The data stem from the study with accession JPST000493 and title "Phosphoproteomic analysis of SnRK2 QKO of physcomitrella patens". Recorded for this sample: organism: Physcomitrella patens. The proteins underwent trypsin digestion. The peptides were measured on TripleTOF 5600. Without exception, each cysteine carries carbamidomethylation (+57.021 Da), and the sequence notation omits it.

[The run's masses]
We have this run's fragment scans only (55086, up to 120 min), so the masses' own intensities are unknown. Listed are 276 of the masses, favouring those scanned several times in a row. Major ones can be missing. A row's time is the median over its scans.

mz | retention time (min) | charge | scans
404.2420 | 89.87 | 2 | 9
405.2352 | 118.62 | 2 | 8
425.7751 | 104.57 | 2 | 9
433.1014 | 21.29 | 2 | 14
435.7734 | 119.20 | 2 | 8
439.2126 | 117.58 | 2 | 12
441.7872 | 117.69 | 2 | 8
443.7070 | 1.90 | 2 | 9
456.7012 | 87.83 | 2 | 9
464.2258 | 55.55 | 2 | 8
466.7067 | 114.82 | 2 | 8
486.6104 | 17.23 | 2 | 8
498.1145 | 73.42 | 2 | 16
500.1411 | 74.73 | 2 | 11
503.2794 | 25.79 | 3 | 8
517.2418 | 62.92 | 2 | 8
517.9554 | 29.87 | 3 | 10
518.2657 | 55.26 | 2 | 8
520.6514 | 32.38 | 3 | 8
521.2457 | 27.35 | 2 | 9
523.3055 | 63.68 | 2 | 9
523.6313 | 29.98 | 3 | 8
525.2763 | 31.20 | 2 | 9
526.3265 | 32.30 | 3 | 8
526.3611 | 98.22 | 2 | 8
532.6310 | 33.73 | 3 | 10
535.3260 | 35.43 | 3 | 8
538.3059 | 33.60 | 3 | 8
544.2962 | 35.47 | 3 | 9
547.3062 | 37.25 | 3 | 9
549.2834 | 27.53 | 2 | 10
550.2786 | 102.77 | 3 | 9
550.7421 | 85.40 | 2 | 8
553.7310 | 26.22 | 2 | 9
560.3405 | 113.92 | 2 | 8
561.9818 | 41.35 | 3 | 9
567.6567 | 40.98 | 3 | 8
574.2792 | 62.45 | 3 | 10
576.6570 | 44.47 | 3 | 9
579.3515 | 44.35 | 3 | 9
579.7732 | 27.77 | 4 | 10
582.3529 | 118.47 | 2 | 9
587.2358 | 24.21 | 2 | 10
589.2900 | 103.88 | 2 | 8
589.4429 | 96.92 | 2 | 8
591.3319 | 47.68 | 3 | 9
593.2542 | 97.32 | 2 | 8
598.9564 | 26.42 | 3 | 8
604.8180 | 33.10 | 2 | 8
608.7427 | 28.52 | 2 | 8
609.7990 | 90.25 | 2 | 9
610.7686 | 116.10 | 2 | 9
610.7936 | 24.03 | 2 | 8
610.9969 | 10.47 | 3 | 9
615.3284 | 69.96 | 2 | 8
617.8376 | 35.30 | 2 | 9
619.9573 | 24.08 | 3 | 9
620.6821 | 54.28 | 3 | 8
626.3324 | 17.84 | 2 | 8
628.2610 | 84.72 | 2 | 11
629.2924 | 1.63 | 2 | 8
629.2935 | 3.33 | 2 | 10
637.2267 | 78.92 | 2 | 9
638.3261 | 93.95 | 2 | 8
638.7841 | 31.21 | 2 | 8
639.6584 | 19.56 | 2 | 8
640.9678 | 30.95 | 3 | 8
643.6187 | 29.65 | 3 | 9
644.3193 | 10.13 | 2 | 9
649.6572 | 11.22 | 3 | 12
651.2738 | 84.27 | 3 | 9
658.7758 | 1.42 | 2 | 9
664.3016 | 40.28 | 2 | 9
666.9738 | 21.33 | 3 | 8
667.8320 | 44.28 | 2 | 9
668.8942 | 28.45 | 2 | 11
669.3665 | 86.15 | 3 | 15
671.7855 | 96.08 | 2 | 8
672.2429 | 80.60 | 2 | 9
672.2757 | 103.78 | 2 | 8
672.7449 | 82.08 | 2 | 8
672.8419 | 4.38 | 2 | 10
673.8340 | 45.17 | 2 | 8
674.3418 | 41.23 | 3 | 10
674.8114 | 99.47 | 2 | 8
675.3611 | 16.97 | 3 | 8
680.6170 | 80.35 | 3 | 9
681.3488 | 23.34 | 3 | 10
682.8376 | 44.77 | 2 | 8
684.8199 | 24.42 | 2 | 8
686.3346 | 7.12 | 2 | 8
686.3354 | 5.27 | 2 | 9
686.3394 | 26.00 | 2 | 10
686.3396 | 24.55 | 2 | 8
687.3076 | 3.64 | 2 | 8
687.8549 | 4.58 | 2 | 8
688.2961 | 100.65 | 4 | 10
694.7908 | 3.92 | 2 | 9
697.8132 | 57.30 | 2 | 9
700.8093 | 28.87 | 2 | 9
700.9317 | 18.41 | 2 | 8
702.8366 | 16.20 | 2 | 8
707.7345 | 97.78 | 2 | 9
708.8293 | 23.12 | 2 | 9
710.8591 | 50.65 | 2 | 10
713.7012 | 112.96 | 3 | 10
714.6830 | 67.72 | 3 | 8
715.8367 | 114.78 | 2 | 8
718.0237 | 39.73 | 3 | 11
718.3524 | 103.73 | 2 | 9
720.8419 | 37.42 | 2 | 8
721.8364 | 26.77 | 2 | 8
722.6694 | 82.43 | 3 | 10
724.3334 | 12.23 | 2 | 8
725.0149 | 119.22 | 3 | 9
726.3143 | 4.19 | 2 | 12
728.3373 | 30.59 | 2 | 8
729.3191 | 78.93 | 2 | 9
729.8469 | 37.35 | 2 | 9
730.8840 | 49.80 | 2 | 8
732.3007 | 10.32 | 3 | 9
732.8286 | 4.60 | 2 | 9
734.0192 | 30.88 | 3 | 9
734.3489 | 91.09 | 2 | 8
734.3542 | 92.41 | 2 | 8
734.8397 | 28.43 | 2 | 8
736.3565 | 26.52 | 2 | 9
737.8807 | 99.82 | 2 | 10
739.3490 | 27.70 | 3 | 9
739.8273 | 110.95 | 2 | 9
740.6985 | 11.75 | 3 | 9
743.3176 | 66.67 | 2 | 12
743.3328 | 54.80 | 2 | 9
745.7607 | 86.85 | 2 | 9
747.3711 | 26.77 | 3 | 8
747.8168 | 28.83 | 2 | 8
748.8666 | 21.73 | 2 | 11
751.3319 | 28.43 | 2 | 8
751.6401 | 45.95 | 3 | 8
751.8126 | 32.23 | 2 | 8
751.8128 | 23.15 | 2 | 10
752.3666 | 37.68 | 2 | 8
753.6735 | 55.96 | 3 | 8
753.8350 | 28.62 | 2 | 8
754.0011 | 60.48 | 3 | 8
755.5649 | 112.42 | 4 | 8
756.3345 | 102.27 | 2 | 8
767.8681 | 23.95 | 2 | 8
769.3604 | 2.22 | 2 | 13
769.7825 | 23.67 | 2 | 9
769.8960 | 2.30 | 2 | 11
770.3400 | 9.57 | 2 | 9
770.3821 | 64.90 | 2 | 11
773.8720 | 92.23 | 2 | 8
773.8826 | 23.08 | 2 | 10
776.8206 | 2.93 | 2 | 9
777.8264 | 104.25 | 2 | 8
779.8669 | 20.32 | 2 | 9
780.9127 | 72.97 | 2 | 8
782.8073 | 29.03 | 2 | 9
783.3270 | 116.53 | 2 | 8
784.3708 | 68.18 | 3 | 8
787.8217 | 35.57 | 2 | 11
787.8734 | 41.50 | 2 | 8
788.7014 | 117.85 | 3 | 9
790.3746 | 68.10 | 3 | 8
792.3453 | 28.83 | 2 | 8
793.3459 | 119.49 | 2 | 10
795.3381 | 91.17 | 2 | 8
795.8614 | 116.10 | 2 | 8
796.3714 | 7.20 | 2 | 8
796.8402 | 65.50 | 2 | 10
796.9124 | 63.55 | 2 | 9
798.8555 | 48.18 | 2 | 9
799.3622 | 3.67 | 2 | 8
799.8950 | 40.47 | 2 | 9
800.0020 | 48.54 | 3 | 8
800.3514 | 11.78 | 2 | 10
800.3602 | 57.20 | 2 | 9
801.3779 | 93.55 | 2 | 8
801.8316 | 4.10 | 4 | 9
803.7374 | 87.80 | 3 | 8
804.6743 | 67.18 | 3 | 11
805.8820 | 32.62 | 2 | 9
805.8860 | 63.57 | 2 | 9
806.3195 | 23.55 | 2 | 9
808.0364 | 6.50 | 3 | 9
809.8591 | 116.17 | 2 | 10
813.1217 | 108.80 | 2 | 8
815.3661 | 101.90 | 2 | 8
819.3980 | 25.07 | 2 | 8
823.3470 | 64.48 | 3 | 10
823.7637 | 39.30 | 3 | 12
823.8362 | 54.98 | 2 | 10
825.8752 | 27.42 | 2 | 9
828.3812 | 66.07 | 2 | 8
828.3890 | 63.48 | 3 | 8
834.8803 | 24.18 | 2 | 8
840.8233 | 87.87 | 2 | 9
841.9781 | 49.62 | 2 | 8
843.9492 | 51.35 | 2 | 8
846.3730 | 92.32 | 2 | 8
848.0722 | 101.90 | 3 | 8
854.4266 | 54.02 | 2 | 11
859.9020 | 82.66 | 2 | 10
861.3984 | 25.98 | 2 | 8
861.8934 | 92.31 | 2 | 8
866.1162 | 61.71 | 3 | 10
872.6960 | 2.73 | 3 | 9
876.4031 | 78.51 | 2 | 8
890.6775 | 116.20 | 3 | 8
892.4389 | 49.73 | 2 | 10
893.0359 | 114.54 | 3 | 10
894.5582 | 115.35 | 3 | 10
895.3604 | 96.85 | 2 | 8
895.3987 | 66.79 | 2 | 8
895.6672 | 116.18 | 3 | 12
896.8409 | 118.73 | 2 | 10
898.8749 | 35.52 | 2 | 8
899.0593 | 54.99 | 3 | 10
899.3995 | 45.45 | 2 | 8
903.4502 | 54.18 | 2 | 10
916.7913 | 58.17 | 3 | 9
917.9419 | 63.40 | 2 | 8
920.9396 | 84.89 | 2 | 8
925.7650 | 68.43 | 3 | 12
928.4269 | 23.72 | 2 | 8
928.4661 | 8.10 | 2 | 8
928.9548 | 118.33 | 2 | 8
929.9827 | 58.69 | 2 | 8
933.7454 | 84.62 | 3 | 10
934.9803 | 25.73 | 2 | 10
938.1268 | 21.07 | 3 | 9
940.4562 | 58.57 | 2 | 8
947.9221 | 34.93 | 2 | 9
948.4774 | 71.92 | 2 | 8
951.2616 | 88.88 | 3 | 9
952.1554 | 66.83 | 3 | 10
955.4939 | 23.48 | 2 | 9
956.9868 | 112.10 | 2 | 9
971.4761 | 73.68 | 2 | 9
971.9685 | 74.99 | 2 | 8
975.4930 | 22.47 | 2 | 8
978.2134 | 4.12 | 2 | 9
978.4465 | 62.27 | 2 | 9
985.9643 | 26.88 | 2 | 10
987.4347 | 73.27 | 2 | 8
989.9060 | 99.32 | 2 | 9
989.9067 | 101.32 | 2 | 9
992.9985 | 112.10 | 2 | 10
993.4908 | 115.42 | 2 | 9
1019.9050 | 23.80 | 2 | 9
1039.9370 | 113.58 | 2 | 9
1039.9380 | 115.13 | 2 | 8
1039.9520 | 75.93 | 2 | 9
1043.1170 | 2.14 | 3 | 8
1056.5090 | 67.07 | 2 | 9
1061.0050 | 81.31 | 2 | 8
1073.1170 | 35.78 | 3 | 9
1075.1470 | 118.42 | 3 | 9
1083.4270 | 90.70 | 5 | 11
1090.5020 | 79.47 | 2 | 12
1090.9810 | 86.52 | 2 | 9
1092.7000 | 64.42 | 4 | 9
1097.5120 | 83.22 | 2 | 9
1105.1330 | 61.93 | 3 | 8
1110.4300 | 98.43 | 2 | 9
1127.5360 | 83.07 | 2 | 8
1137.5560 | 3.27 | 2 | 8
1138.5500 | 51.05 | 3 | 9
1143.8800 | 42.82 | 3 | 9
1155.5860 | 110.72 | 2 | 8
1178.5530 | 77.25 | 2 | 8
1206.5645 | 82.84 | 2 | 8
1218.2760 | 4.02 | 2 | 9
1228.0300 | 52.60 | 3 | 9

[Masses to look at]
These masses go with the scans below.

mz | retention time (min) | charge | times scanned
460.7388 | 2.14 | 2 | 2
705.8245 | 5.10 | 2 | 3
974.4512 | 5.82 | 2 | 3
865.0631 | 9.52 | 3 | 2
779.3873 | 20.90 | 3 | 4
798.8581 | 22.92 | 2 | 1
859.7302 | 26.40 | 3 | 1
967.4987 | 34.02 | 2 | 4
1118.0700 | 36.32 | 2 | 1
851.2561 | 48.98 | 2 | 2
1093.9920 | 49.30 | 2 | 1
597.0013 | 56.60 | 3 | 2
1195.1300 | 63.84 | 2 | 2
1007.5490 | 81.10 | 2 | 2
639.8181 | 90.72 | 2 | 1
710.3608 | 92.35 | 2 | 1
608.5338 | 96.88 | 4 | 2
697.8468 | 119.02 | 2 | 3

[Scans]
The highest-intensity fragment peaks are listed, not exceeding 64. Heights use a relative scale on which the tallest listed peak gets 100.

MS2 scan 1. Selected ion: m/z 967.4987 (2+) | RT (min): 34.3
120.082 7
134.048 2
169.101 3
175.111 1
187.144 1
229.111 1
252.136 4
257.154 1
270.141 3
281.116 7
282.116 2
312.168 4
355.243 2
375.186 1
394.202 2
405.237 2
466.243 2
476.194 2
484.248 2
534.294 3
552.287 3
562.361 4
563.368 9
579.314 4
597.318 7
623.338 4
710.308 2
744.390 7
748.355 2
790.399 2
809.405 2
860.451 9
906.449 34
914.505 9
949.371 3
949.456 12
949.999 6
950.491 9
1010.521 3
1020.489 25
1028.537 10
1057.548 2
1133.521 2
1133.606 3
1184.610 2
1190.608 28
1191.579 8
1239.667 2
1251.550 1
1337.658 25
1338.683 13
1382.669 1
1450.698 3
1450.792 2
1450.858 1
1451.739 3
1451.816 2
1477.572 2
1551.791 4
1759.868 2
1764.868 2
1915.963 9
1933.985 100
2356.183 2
Matches: {"VDPATIFGLNPGEAFMVR": 0.99}
Identified fragments:
| m/z | ion |
|---|---|
| 120.082 | imm. F |
| 484.248 | b(5)+ |
| 552.287 | y(4)+ |
| 579.314 | b(6)-H2O+ |
| 597.318 | b(6)+ |
| 623.338 | y(5)+ |
| 744.390 | b(7)+ |
| 809.405 | y(7)+ |
| 860.451 | y(16)++ |
| 906.449 | y(8)+ |
| 914.505 | b(9)+ |
| 1010.521 | b(10)-H2O+ |
| 1020.489 | y(9)+ |
| 1028.537 | b(10)+ |
| 1190.608 | y(11)+ |
| 1337.658 | y(12)+ |
| 1382.669 | b(14)+ |
| 1551.791 | y(14)+ |
| 1759.868 | b(17)+ |
| 1933.985 | p+ |

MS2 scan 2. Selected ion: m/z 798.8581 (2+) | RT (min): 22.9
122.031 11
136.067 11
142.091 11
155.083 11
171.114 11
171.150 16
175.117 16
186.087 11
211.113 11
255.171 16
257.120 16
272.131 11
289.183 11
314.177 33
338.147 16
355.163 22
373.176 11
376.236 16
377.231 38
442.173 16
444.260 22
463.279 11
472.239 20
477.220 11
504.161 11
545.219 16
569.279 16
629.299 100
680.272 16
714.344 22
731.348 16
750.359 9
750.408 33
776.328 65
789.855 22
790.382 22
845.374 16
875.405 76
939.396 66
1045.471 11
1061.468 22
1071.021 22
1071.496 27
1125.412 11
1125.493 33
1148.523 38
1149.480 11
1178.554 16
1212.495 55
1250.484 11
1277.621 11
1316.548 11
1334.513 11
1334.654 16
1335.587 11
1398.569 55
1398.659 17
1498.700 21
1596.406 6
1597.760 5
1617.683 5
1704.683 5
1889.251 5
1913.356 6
Matches: {"VVDASWYM[Oxidation]PNENR": 0.99}
Identified fragments:
| m/z | ion |
|---|---|
| 171.150 | a(2)+ |
| 175.117 | y(1)+ |
| 272.131 | y(2)-NH3+ |
| 314.177 | b(3)+ |
| 472.239 | b(5)+ |
| 629.299 | y(5)+ |
| 776.328 | y(6)+ |
| 789.855 | p-H2O++ |
| 939.396 | y(7)+ |
| 1125.493 | y(8)+ |
| 1212.495 | y(9)+ |
| 1398.569 | y(11)+ |

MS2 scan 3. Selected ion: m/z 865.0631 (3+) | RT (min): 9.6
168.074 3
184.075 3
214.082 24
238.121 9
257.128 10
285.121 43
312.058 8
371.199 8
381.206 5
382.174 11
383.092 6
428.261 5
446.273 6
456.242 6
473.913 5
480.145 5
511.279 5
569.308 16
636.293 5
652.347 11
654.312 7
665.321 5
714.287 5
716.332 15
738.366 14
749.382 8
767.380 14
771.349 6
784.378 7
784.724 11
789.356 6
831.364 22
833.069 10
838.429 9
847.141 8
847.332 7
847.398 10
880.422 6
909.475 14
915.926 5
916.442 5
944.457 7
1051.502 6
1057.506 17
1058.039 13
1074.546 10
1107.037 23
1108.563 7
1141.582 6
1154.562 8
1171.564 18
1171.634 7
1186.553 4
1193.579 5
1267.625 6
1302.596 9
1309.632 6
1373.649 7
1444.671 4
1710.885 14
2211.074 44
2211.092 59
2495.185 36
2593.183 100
Matches: {"S[Phospho]GSAPPSVEGSLAAMGGLLDM[Oxidation]PTSHK": 0.65, "SGS[Phospho]APPSVEGSLAAMGGLLDM[Oxidation]PTSHK": 0.35}
Positional isomers that this scan does not fully resolve.
Identified fragments for the first candidate:
| m/z | ion |
|---|---|
| 214.082 | b(3)-H3PO4+ |
| 285.121 | b(4)-H3PO4+ |
| 312.058 | b(3)+ |
| 371.199 | y(3)+ |
| 382.174 | b(5)-H3PO4+ |
| 383.092 | b(4)+ |
| 480.145 | b(5)+ |
| 569.308 | y(5)+ |
| 665.321 | b(8)-H3PO4+ |
| 716.332 | y(6)+ |
| 831.364 | y(7)+ |
| 915.926 | y(18)++ |
| 944.457 | y(8)+ |
| 1051.502 | b(12)-H3PO4+ |
| 1057.506 | y(21)++ |
| 1141.582 | y(23)++ |
| 1154.562 | y(11)-NH3+ |
| 1171.564 | y(11)+ |
| 1193.579 | b(14)-H3PO4+ |
| 1302.596 | y(12)+ |
| 1373.649 | y(13)+ |
| 1444.671 | y(14)+ |
| 2211.074 | y(22)+ |

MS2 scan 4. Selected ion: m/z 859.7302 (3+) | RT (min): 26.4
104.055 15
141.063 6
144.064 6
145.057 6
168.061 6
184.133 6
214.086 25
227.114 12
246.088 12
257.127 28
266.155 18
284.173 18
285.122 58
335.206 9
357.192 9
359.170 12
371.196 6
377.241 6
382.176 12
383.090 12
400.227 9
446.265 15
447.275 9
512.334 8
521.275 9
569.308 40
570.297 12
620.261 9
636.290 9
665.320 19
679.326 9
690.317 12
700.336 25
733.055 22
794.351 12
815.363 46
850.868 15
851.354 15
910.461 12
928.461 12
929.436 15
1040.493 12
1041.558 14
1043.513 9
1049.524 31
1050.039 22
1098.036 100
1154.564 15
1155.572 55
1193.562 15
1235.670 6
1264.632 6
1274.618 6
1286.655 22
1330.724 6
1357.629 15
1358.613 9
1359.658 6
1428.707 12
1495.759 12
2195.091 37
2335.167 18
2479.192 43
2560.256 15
Matches: {"S[Phospho]GSAPPSVEGSLAAMGGLLDMPTSHK": 0.55, "SGS[Phospho]APPSVEGSLAAMGGLLDMPTSHK": 0.40}
Positional isomers that this scan does not fully resolve.
Identified fragments for the first candidate:
| m/z | ion |
|---|---|
| 104.055 | imm. M |
| 214.086 | b(3)-H3PO4+ |
| 284.173 | y(2)+ |
| 285.122 | b(4)-H3PO4+ |
| 382.176 | b(5)-H3PO4+ |
| 383.090 | b(4)+ |
| 521.275 | y(9)++ |
| 569.308 | y(5)+ |
| 665.320 | b(8)-H3PO4+ |
| 679.326 | y(13)++ |
| 700.336 | y(6)+ |
| 815.363 | y(7)+ |
| 910.461 | y(8)-H2O+ |
| 928.461 | y(8)+ |
| 1041.558 | y(9)+ |
| 1049.524 | y(21)++ |
| 1098.036 | y(22)++ |
| 1155.572 | y(11)+ |
| 1193.562 | b(14)-H3PO4+ |
| 1428.707 | y(14)+ |
| 2195.091 | y(22)+ |
| 2335.167 | y(24)-H2O+ |

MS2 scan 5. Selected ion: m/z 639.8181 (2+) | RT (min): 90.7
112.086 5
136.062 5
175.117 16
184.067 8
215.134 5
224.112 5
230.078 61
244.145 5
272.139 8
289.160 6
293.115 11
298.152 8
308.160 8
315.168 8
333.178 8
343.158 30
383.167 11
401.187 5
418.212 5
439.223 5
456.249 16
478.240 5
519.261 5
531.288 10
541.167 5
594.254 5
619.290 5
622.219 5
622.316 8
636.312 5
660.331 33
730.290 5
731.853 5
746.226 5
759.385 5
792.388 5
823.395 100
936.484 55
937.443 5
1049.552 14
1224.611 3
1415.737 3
Matches: {"DNLLYELENR": 0.99}
Identified fragments:
| m/z | ion |
|---|---|
| 112.086 | imm. R-NH3 |
| 175.117 | y(1)+ |
| 230.078 | b(2)+ |
| 272.139 | y(2)-NH3+ |
| 289.160 | y(2)+ |
| 293.115 | int(YE) |
| 315.168 | a(3)+ |
| 343.158 | b(3)+ |
| 418.212 | y(3)+ |
| 439.223 | b(4)-NH3+ |
| 456.249 | b(4)+ |
| 531.288 | y(4)+ |
| 660.331 | y(5)+ |
| 823.395 | y(6)+ |
| 936.484 | y(7)+ |
| 1049.552 | y(8)+ |

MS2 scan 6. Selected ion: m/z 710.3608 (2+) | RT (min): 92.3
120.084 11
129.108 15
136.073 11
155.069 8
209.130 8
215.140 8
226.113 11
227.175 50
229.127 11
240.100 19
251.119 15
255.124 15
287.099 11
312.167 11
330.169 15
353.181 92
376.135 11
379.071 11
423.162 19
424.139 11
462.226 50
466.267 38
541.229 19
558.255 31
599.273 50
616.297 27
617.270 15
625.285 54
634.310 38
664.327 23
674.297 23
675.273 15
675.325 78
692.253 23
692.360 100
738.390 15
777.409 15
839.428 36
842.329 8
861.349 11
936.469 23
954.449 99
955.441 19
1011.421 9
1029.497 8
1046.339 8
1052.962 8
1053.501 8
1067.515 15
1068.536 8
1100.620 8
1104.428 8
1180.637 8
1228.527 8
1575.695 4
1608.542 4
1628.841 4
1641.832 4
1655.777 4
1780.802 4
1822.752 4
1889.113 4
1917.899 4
Matches: {"[Gln->pyro-Glu]-QQLIDTLYGTER": 0.99}
Identified fragments:
| m/z | ion |
|---|---|
| 136.073 | imm. Y |
| 240.100 | b(2)+ |
| 330.169 | int(IDT) |
| 353.181 | b(3)+ |
| 462.226 | y(4)+ |
| 466.267 | b(4)+ |
| 625.285 | y(5)+ |
| 664.327 | b(6)-H2O+ |
| 738.390 | y(6)+ |
| 777.409 | b(7)-H2O+ |
| 839.428 | y(7)+ |
| 954.449 | y(8)+ |
| 1180.637 | y(10)+ |

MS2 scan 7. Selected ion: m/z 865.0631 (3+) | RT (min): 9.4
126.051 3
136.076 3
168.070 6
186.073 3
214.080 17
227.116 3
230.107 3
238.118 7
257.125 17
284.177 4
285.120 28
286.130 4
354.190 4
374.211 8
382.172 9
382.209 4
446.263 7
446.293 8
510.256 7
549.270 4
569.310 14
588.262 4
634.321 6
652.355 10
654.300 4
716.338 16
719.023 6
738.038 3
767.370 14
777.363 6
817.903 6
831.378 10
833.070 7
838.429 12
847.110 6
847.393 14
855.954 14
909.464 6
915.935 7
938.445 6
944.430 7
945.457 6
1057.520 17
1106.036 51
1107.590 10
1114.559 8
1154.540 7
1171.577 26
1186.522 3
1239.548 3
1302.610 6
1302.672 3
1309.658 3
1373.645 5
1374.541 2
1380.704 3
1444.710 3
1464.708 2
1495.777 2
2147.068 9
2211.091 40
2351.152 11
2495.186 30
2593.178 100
Matches: {"S[Phospho]GSAPPSVEGSLAAMGGLLDM[Oxidation]PTSHK": 0.60, "SGS[Phospho]APPSVEGSLAAMGGLLDM[Oxidation]PTSHK": 0.40}
Positional isomers that this scan does not fully resolve.
Identified fragments for the first candidate:
| m/z | ion |
|---|---|
| 214.080 | b(3)-H3PO4+ |
| 284.177 | y(2)+ |
| 285.120 | b(4)-H3PO4+ |
| 382.172 | b(5)-H3PO4+ |
| 510.256 | int(PPSVE) |
| 549.270 | y(10)-NH3++ |
| 569.310 | y(5)+ |
| 716.338 | y(6)+ |
| 767.370 | y(7)-CH4SO+ |
| 831.378 | y(7)+ |
| 915.935 | y(18)++ |
| 1057.520 | y(9)+ |
| 1106.036 | y(22)++ |
| 1114.559 | y(10)+ |
| 1154.540 | y(11)-NH3+ |
| 1171.577 | y(11)+ |
| 1302.610 | y(12)+ |
| 1309.658 | y(13)-CH4SO+ |
| 1373.645 | y(13)+ |
| 1444.710 | y(14)+ |
| 2147.068 | y(22)-CH4SO+ |
| 2211.091 | y(22)+ |
| 2351.152 | y(24)-H2O+ |
| 2593.178 | p+ |

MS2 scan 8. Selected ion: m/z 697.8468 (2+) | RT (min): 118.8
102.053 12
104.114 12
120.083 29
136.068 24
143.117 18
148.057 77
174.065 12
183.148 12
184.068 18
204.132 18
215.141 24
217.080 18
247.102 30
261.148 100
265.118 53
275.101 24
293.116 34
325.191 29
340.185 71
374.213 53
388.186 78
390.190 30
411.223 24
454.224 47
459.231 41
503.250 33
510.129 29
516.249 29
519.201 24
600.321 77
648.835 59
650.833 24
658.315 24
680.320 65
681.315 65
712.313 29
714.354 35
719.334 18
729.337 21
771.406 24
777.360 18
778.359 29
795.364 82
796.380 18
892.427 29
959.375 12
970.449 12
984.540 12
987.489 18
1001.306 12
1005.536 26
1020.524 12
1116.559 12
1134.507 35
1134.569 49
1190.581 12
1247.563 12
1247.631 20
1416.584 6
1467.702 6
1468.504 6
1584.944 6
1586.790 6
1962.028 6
Matches: {"EYLAGFNPIEIE": 0.99}
Identified fragments:
| m/z | ion |
|---|---|
| 102.053 | a(1)+ |
| 120.083 | imm. F |
| 261.148 | y(2)+ |
| 265.118 | a(2)+ |
| 275.101 | b(2)-H2O+ |
| 293.116 | b(2)+ |
| 325.191 | int(NPI) |
| 388.186 | b(3)-H2O+ |
| 390.190 | y(3)+ |
| 459.231 | b(4)-H2O+ |
| 516.249 | b(5)-H2O+ |
| 600.321 | y(5)+ |
| 681.315 | b(6)+ |
| 714.354 | y(6)+ |
| 777.360 | b(7)-H2O+ |
| 795.364 | b(7)+ |
| 892.427 | b(8)+ |
| 987.489 | b(9)-H2O+ |
| 1134.569 | b(10)+ |
| 1247.631 | b(11)+ |

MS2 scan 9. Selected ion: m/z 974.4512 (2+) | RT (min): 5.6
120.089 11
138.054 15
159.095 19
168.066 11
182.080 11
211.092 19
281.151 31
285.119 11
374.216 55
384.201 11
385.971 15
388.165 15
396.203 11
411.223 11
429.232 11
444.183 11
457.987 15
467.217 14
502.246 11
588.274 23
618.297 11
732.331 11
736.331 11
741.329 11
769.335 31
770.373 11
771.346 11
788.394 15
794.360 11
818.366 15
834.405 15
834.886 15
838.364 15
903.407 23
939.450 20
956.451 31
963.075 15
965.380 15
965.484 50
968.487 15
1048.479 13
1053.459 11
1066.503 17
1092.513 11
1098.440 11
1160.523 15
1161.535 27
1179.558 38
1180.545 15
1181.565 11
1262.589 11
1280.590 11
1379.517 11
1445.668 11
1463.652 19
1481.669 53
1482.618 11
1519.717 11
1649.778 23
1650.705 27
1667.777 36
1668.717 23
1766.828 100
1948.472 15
Matches: {"LDLSGGSSADYITNSWVY": 0.90}
Identified fragments:
| m/z | ion |
|---|---|
| 159.095 | imm. W |
| 182.080 | y(1)+ |
| 281.151 | y(2)+ |
| 388.165 | int(NSW) |
| 411.223 | b(4)-H2O+ |
| 429.232 | b(4)+ |
| 770.373 | b(9)-H2O+ |
| 788.394 | b(9)+ |
| 903.407 | b(10)+ |
| 1160.523 | y(9)+ |
| 1161.535 | b(12)-H2O+ |
| 1179.558 | b(12)+ |
| 1262.589 | b(13)-H2O+ |
| 1280.590 | b(13)+ |
| 1463.652 | b(15)-H2O+ |
| 1481.669 | b(15)+ |
| 1650.705 | b(16)-NH3+ |
| 1667.777 | b(16)+ |
| 1766.828 | b(17)+ |

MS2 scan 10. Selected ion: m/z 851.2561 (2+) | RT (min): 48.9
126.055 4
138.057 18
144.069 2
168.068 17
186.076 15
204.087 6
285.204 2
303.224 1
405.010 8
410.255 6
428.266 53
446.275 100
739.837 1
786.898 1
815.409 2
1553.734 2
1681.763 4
Matches: no confident match

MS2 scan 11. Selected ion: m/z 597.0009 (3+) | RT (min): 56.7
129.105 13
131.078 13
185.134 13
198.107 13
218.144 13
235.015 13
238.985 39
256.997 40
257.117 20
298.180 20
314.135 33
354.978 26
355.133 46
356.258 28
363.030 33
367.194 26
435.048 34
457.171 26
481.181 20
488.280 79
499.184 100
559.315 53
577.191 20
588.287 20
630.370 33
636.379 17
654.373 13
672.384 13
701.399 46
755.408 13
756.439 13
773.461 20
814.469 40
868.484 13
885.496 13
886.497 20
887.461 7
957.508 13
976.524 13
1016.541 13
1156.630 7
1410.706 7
Matches: {"TTLTAALTMALAAAGGGVAK": 0.90}
Identified fragments:
| m/z | ion |
|---|---|
| 298.180 | b(3)-H2O+ |
| 488.280 | b(5)+ |
| 559.315 | b(6)+ |
| 654.373 | b(7)-H2O+ |
| 672.384 | b(7)+ |
| 701.399 | y(9)+ |
| 814.469 | y(10)+ |
| 868.484 | y(11)-NH3+ |
| 957.508 | b(10)-H2O+ |
| 1016.541 | y(12)+ |

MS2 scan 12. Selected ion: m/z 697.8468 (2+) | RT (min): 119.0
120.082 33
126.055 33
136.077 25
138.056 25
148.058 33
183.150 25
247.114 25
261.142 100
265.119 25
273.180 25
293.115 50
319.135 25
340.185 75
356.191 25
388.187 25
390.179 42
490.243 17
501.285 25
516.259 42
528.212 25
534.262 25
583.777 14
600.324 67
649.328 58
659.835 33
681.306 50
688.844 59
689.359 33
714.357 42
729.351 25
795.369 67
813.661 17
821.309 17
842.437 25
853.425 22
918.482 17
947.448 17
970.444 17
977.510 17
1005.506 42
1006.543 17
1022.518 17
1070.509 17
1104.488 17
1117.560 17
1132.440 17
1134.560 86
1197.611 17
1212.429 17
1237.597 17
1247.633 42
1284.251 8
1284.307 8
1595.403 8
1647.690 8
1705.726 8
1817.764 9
The same precursor as scan 8 and at about the same time. Shared peaks include that scan's b(2)+, b(7)+, b(10)+, b(11)+, y(2)+, y(3)+, y(5)+ and y(6)+.
Matches: {"EYLAGFNPIEIE": 0.99}
Identified fragments:
| m/z | ion |
|---|---|
| 120.082 | imm. F |
| 136.077 | imm. Y |
| 148.058 | y(1)+ |
| 261.142 | y(2)+ |
| 265.119 | a(2)+ |
| 293.115 | b(2)+ |
| 340.185 | int(PIE) |
| 388.187 | b(3)-H2O+ |
| 390.179 | y(3)+ |
| 534.262 | b(5)+ |
| 600.324 | y(5)+ |
| 688.844 | p-H2O++ |
| 714.357 | y(6)+ |
| 795.369 | b(7)+ |
| 977.510 | a(9)+ |
| 1005.506 | b(9)+ |
| 1134.560 | b(10)+ |
| 1247.633 | b(11)+ |

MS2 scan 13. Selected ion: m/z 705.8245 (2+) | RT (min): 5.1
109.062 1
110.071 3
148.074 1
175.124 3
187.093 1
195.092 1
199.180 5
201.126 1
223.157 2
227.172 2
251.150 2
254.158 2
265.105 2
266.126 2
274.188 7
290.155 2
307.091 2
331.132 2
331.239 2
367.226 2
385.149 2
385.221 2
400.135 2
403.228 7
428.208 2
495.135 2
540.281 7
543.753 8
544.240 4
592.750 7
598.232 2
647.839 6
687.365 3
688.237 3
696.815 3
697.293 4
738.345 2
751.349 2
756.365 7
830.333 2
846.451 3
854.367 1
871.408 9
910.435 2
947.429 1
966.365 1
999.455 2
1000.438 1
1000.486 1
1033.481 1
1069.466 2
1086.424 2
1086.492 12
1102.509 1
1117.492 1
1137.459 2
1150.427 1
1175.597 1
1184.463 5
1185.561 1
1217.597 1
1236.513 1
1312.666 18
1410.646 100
Matches: {"LLSQDS[Phospho]FHEVR": 0.98}
Identified fragments:
| m/z | ion |
|---|---|
| 110.071 | imm. H |
| 199.180 | a(2)+ |
| 227.172 | b(2)+ |
| 274.188 | y(2)+ |
| 385.221 | y(3)-H2O+ |
| 403.228 | y(3)+ |
| 540.281 | y(4)+ |
| 543.753 | y(9)-H3PO4++ |
| 592.750 | y(9)++ |
| 687.365 | y(5)+ |
| 696.815 | p-H2O++ |
| 756.365 | y(6)-H3PO4+ |
| 854.367 | y(6)+ |
| 871.408 | y(7)-H3PO4+ |
| 910.435 | b(8)-H3PO4+ |
| 999.455 | y(8)-H3PO4+ |
| 1086.492 | y(9)-H3PO4+ |
| 1137.459 | b(9)+ |
| 1184.463 | y(9)+ |
| 1236.513 | b(10)+ |

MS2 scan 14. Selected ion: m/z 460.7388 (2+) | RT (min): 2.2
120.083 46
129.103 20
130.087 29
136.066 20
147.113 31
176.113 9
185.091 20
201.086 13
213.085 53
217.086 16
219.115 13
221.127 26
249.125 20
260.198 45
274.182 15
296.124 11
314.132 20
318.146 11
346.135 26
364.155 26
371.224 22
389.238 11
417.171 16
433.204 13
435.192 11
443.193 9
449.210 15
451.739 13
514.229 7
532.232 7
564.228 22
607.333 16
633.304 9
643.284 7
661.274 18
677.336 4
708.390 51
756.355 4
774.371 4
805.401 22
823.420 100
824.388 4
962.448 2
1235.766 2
Matches: {"PDTFAELK": 0.99}
Identified fragments:
| m/z | ion |
|---|---|
| 120.083 | imm. F |
| 129.103 | y(1)-H2O+ |
| 130.087 | y(1)-NH3+ |
| 147.113 | y(1)+ |
| 185.091 | a(2)+ |
| 201.086 | int(AE) |
| 213.085 | b(2)+ |
| 260.198 | y(2)+ |
| 296.124 | b(3)-H2O+ |
| 314.132 | b(3)+ |
| 371.224 | y(3)-H2O+ |
| 389.238 | y(3)+ |
| 443.193 | b(4)-H2O+ |
| 451.739 | p-H2O++ |
| 514.229 | b(5)-H2O+ |
| 532.232 | b(5)+ |
| 643.284 | b(6)-H2O+ |
| 661.274 | b(6)+ |
| 708.390 | y(6)+ |
| 756.355 | b(7)-H2O+ |
| 774.371 | b(7)+ |
| 805.401 | y(7)-H2O+ |
| 823.420 | y(7)+ |

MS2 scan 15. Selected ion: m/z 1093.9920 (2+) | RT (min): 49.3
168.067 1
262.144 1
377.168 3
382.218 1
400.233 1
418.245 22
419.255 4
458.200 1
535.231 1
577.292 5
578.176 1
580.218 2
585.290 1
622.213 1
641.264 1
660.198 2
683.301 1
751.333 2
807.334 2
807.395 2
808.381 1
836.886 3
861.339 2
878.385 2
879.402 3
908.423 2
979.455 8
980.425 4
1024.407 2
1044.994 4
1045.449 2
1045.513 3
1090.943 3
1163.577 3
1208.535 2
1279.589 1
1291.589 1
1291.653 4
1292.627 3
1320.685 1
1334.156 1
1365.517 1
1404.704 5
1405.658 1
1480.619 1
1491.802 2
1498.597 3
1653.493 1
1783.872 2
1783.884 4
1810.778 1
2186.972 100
Matches: {"ESNS[Phospho]PTSLQAITATETVDDK": 0.45, "ESNSPTS[Phospho]LQAITATETVDDK": 0.25, "ESNSPT[Phospho]SLQAITATETVDDK": 0.10}
Positional isomers that this scan does not fully resolve.
Identified fragments for the first candidate:
| m/z | ion |
|---|---|
| 262.144 | y(2)+ |
| 377.168 | y(3)+ |
| 577.292 | y(5)+ |
| 979.455 | y(9)+ |
| 1024.407 | b(9)+ |
| 1044.994 | p-H3PO4++ |
| 1163.577 | y(11)+ |
| 1208.535 | b(11)+ |
| 1291.589 | b(12)-H2O+ |
| 1291.653 | y(12)+ |
| 1404.704 | y(13)+ |
| 1810.778 | b(17)+ |
| 2186.972 | p+ |

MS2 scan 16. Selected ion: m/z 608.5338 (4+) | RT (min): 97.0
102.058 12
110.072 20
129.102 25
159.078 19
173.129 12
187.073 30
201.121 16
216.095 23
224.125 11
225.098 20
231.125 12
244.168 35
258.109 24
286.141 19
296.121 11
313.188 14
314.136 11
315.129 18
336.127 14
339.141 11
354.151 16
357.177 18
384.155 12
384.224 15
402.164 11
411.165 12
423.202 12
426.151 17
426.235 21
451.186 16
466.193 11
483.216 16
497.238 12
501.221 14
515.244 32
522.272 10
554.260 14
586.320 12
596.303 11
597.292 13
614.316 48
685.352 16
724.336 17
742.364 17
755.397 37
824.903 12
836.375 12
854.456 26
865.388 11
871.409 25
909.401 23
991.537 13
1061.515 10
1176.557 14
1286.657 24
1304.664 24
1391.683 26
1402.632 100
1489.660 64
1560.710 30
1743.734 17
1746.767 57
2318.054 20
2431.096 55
Matches: {"ISQGEVAGEASPESHVENKAS[Phospho]PK": 0.99}
Identified fragments:
| m/z | ion |
|---|---|
| 110.072 | imm. H |
| 129.102 | y(1)-H2O+ |
| 173.129 | a(2)+ |
| 201.121 | b(2)+ |
| 225.098 | int(SH) |
| 244.168 | y(2)+ |
| 258.109 | int(AGE) |
| 286.141 | int(GEV) |
| 296.121 | int(SPE-H2O) |
| 313.188 | y(3)-H3PO4+ |
| 314.136 | int(SPE) |
| 315.129 | int(QGE) |
| 357.177 | int(GEVA) |
| 384.224 | y(4)-H3PO4+ |
| 402.164 | int(SQGE) |
| 411.165 | y(3)+ |
| 497.238 | b(5)-H2O+ |
| 515.244 | b(5)+ |
| 586.320 | a(6)+ |
| 596.303 | b(6)-H2O+ |
| 597.292 | b(6)-NH3+ |
| 614.316 | b(6)+ |
| 685.352 | b(7)+ |
| 724.336 | y(6)+ |
| 742.364 | b(8)+ |
| 755.397 | y(7)-H3PO4+ |
| 824.903 | y(16)-H3PO4++ |
| 836.375 | y(15)-H2O++ |
| 865.388 | y(16)-NH3++ |
| 871.409 | b(9)+ |
| 909.401 | y(17)++ |
| 991.537 | y(9)-H3PO4+ |
| 1176.557 | y(10)+ |
| 1304.664 | y(12)-H3PO4+ |
| 1391.683 | y(13)-H3PO4+ |
| 1402.632 | y(12)+ |
| 1489.660 | y(13)+ |
| 1560.710 | y(14)+ |
| 1746.767 | y(16)+ |
| 2318.054 | y(22)+ |
| 2431.096 | p+ |

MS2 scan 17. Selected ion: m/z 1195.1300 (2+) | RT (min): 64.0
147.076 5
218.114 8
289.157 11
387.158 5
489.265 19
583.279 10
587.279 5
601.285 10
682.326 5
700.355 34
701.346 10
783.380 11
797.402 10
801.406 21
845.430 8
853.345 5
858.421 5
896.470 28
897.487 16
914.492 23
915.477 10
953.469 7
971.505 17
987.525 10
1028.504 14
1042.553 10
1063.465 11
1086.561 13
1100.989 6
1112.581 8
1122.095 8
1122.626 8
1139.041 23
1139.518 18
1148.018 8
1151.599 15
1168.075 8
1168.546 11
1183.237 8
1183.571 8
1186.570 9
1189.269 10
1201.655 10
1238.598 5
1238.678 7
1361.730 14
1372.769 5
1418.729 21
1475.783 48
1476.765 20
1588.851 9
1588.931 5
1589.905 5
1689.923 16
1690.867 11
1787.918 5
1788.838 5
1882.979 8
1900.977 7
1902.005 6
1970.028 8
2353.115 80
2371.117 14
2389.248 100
Matches: {"TIDEAAVTLGGPISYADLISIAAQ": 0.90}
Identified fragments:
| m/z | ion |
|---|---|
| 147.076 | y(1)+ |
| 218.114 | y(2)+ |
| 489.265 | y(5)+ |
| 583.279 | b(6)-H2O+ |
| 601.285 | b(6)+ |
| 700.355 | b(7)+ |
| 783.380 | b(8)-H2O+ |
| 801.406 | b(8)+ |
| 896.470 | b(9)-H2O+ |
| 914.492 | b(9)+ |
| 971.505 | b(10)+ |
| 1151.599 | y(11)+ |
| 1238.678 | b(13)+ |
| 1361.730 | y(13)+ |
| 1418.729 | y(14)+ |
| 1475.783 | y(15)+ |
| 1588.851 | y(16)+ |
| 1689.923 | y(17)+ |
| 1787.918 | b(18)+ |
| 1882.979 | b(19)-H2O+ |
| 1900.977 | b(19)+ |
| 1970.028 | b(20)-H2O+ |
| 2389.248 | p+ |

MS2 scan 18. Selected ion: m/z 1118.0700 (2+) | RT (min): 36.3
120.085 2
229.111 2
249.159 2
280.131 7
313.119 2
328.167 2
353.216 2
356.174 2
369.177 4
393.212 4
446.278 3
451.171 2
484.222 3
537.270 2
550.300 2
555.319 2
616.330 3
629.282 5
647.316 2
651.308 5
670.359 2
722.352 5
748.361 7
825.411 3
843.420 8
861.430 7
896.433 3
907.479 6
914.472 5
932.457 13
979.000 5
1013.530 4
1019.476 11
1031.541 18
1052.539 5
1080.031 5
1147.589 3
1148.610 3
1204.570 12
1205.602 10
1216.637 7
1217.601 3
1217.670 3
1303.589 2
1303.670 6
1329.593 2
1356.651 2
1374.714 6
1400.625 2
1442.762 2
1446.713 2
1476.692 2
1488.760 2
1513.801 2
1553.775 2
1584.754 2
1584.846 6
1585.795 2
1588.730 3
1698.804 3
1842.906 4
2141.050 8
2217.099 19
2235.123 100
Matches: {"DLSSMLTLAVGKPEAANGSIFN": 0.99}
Identified fragments:
| m/z | ion |
|---|---|
| 280.131 | y(2)+ |
| 369.177 | int(PEAA) |
| 393.212 | y(3)+ |
| 537.270 | y(5)+ |
| 647.316 | b(6)+ |
| 651.308 | y(6)+ |
| 722.352 | y(7)+ |
| 748.361 | b(7)+ |
| 843.420 | b(8)-H2O+ |
| 861.430 | b(8)+ |
| 914.472 | b(9)-H2O+ |
| 1013.530 | b(10)-H2O+ |
| 1019.476 | y(10)+ |
| 1031.541 | b(10)+ |
| 1147.589 | y(11)+ |
| 1216.637 | b(12)+ |
| 1303.670 | y(13)+ |
| 1374.714 | y(14)+ |
| 1442.762 | b(14)+ |
| 1513.801 | b(15)+ |
| 1584.846 | b(16)+ |
| 1842.906 | b(19)+ |

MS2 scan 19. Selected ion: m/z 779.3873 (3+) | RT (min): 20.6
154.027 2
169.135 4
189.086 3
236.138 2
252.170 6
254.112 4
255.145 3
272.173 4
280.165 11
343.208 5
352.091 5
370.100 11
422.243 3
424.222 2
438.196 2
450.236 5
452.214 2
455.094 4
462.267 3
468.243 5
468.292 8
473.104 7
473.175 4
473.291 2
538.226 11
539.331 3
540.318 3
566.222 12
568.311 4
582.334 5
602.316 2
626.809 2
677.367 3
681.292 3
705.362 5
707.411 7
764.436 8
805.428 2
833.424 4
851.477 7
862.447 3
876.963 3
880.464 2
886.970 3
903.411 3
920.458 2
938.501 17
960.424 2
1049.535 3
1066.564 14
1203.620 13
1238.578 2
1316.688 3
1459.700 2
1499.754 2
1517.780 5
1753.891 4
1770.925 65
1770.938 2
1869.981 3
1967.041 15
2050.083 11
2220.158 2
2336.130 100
Matches: {"STT[Phospho]PVPGVSNLHQSSGPAAPVPR": 0.80, "S[Phospho]TTPVPGVSNLHQSSGPAAPVPR": 0.15}
Positional isomers that this scan does not fully resolve.
Identified fragments for the first candidate:
| m/z | ion |
|---|---|
| 189.086 | b(2)+ |
| 255.145 | y(2)-NH3+ |
| 272.173 | y(2)+ |
| 352.091 | b(3)-H2O+ |
| 370.100 | b(3)+ |
| 468.243 | b(5)-H3PO4+ |
| 468.292 | y(4)+ |
| 538.226 | a(5)+ |
| 539.331 | y(5)+ |
| 566.222 | b(5)+ |
| 568.311 | int(PGVSNL) |
| 602.316 | y(12)++ |
| 707.411 | y(7)+ |
| 764.436 | y(8)+ |
| 851.477 | y(9)+ |
| 876.963 | y(18)-H2O++ |
| 938.501 | y(10)+ |
| 1049.535 | y(11)-NH3+ |
| 1066.564 | y(11)+ |
| 1203.620 | y(12)+ |
| 1316.688 | y(13)+ |
| 1499.754 | y(15)-H2O+ |
| 1517.780 | y(15)+ |
| 1753.891 | y(18)-NH3+ |
| 1770.925 | y(18)+ |
| 1869.981 | y(19)+ |
| 1967.041 | y(20)+ |
| 2050.083 | y(21)-H3PO4+ |
| 2336.130 | p+ |

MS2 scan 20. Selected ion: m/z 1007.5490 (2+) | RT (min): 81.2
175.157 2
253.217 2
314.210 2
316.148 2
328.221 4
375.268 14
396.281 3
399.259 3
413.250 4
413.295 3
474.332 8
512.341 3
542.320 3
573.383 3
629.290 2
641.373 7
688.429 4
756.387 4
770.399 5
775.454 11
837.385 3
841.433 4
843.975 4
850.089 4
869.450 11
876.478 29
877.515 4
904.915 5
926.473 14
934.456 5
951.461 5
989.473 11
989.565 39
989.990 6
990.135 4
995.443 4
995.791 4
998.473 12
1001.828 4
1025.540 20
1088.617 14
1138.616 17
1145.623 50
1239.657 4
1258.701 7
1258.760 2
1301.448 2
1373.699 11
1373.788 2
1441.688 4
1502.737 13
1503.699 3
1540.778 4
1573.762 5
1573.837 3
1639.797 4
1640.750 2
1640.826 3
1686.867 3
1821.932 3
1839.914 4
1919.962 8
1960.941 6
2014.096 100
Matches: {"VDIIAEDLGVITSDVVSLR": 0.90}
Identified fragments:
| m/z | ion |
|---|---|
| 314.210 | int(VIT) |
| 399.259 | int(VVSL) |
| 573.383 | y(5)+ |
| 756.387 | b(7)+ |
| 843.975 | y(16)++ |
| 869.450 | b(8)+ |
| 876.478 | y(8)+ |
| 926.473 | b(9)+ |
| 989.565 | y(9)+ |
| 1025.540 | b(10)+ |
| 1088.617 | y(10)+ |
| 1138.616 | b(11)+ |
| 1258.760 | y(12)+ |
| 1373.788 | y(13)+ |
| 1573.837 | y(15)+ |
| 2014.096 | p+ |

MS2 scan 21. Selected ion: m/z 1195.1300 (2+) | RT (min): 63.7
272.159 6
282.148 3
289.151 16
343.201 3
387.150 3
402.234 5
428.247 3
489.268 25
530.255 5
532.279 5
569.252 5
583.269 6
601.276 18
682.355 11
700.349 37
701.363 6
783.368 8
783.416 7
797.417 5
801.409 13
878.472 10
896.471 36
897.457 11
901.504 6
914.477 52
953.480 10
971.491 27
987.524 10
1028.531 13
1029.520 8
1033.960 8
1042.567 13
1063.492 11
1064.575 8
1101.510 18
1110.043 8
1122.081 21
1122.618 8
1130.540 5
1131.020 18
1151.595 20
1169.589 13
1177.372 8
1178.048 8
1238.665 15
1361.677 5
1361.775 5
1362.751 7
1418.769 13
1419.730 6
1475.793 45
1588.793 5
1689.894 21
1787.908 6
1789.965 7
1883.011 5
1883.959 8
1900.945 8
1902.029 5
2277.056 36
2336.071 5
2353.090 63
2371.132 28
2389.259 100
Same precursor as scan 17 and at about the same time. Shared peaks include that scan's b(9)+, b(10)+, b(13)+, b(18)+, y(5)+, y(11)+, y(15)+ and y(17)+.
Matches: {"TIDEAAVTLGGPISYADLISIAAQ": 0.99}
Identified fragments:
| m/z | ion |
|---|---|
| 272.159 | int(AVT) |
| 289.151 | y(3)+ |
| 343.201 | int(AAVT) |
| 387.150 | int(DEAA) |
| 402.234 | y(4)+ |
| 489.268 | y(5)+ |
| 530.255 | b(5)+ |
| 532.279 | int(PISYA) |
| 583.269 | b(6)-H2O+ |
| 601.276 | b(6)+ |
| 700.349 | b(7)+ |
| 801.409 | b(8)+ |
| 896.471 | b(9)-H2O+ |
| 901.504 | y(9)+ |
| 914.477 | b(9)+ |
| 953.480 | b(10)-H2O+ |
| 971.491 | b(10)+ |
| 1028.531 | b(11)+ |
| 1064.575 | y(10)+ |
| 1151.595 | y(11)+ |
| 1238.665 | b(13)+ |
| 1418.769 | y(14)+ |
| 1475.793 | y(15)+ |
| 1689.894 | y(17)+ |
| 1787.908 | b(18)+ |
| 1883.011 | b(19)-H2O+ |
| 2389.259 | p+ |

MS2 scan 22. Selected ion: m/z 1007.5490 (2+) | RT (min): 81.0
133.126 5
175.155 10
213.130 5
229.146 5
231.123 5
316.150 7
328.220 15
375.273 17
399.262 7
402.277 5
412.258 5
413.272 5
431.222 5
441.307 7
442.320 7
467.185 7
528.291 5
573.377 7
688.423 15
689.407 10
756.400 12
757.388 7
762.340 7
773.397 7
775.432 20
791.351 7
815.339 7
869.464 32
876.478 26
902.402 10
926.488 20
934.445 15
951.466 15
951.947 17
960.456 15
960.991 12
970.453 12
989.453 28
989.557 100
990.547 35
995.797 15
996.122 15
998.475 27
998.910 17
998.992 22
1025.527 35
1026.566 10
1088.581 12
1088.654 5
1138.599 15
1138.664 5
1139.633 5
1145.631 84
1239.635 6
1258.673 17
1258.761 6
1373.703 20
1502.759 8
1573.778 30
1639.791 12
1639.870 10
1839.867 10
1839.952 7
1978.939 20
Same precursor as scan 20 and at about the same time. Shared peaks include scan 20's b(8)+, b(9)+, y(5)+, y(8)+, y(9)+ and y(12)+.
Matches: {"VDIIAEDLGVITSDVVSLR": 0.90}
Identified fragments:
| m/z | ion |
|---|---|
| 399.262 | int(VVSL) |
| 573.377 | y(5)+ |
| 775.432 | y(7)+ |
| 869.464 | b(8)+ |
| 876.478 | y(8)+ |
| 926.488 | b(9)+ |
| 989.557 | y(9)+ |
| 1145.631 | y(11)+ |
| 1258.761 | y(12)+ |
| 1639.870 | b(16)+ |

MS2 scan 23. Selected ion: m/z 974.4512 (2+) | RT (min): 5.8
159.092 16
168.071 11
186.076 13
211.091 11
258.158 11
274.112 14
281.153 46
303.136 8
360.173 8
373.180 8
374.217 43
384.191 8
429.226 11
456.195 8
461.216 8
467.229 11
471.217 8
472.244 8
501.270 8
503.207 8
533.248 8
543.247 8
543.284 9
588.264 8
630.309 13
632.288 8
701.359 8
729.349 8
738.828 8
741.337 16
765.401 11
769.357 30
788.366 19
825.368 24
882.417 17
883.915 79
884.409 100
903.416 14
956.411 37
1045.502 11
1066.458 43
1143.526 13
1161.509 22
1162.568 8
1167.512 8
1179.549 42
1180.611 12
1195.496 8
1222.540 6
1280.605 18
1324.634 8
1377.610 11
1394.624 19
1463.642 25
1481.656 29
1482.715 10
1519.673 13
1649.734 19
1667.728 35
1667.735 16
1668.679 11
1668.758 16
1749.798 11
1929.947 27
The same precursor as scan 9 and at about the same time. Shared peaks include scan 9's b(4)+, b(10)+, b(12)+, b(13)+, b(15)+ and y(2)+.
Matches: {"LDLSGGSSADYITNSWVY": 0.99}
Identified fragments:
| m/z | ion |
|---|---|
| 159.092 | imm. W |
| 281.153 | y(2)+ |
| 429.226 | b(4)+ |
| 467.229 | y(3)+ |
| 543.284 | b(6)+ |
| 630.309 | b(7)+ |
| 769.357 | y(6)+ |
| 788.366 | b(9)+ |
| 903.416 | b(10)+ |
| 1045.502 | y(8)+ |
| 1066.458 | b(11)+ |
| 1179.549 | b(12)+ |
| 1280.605 | b(13)+ |
| 1377.610 | b(14)-NH3+ |
| 1394.624 | b(14)+ |
| 1463.642 | b(15)-H2O+ |
| 1481.656 | b(15)+ |
| 1519.673 | y(14)+ |
| 1649.734 | b(16)-H2O+ |
| 1667.735 | b(16)+ |
| 1749.798 | b(17)-NH3+ |

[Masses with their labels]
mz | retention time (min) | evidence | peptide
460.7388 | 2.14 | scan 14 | PDTFAELK
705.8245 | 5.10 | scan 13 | LLSQDS[Phospho]FHEVR
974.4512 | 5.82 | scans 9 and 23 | LDLSGGSSADYITNSWVY
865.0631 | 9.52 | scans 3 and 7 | S[Phospho]GSAPPSVEGSLAAMGGLLDM[Oxidation]PTSHK (site uncertain)
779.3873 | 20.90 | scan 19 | STT[Phospho]PVPGVSNLHQSSGPAAPVPR (site uncertain)
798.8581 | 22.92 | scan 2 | VVDASWYM[Oxidation]PNENR
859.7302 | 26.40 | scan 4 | S[Phospho]GSAPPSVEGSLAAMGGLLDMPTSHK (site uncertain)
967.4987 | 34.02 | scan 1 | VDPATIFGLNPGEAFMVR
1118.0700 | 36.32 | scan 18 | DLSSMLTLAVGKPEAANGSIFN
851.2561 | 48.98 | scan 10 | unknown
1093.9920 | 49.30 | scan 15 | ESNS[Phospho]PTSLQAITATETVDDK (site uncertain)
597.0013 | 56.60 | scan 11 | TTLTAALTMALAAAGGGVAK
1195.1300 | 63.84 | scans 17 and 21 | TIDEAAVTLGGPISYADLISIAAQ
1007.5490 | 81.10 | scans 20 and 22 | VDIIAEDLGVITSDVVSLR
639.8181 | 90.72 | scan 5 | DNLLYELENR
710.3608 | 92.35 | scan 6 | [Gln->pyro-Glu]-QQLIDTLYGTER
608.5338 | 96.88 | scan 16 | ISQGEVAGEASPESHVENKAS[Phospho]PK
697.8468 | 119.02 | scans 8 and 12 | EYLAGFNPIEIE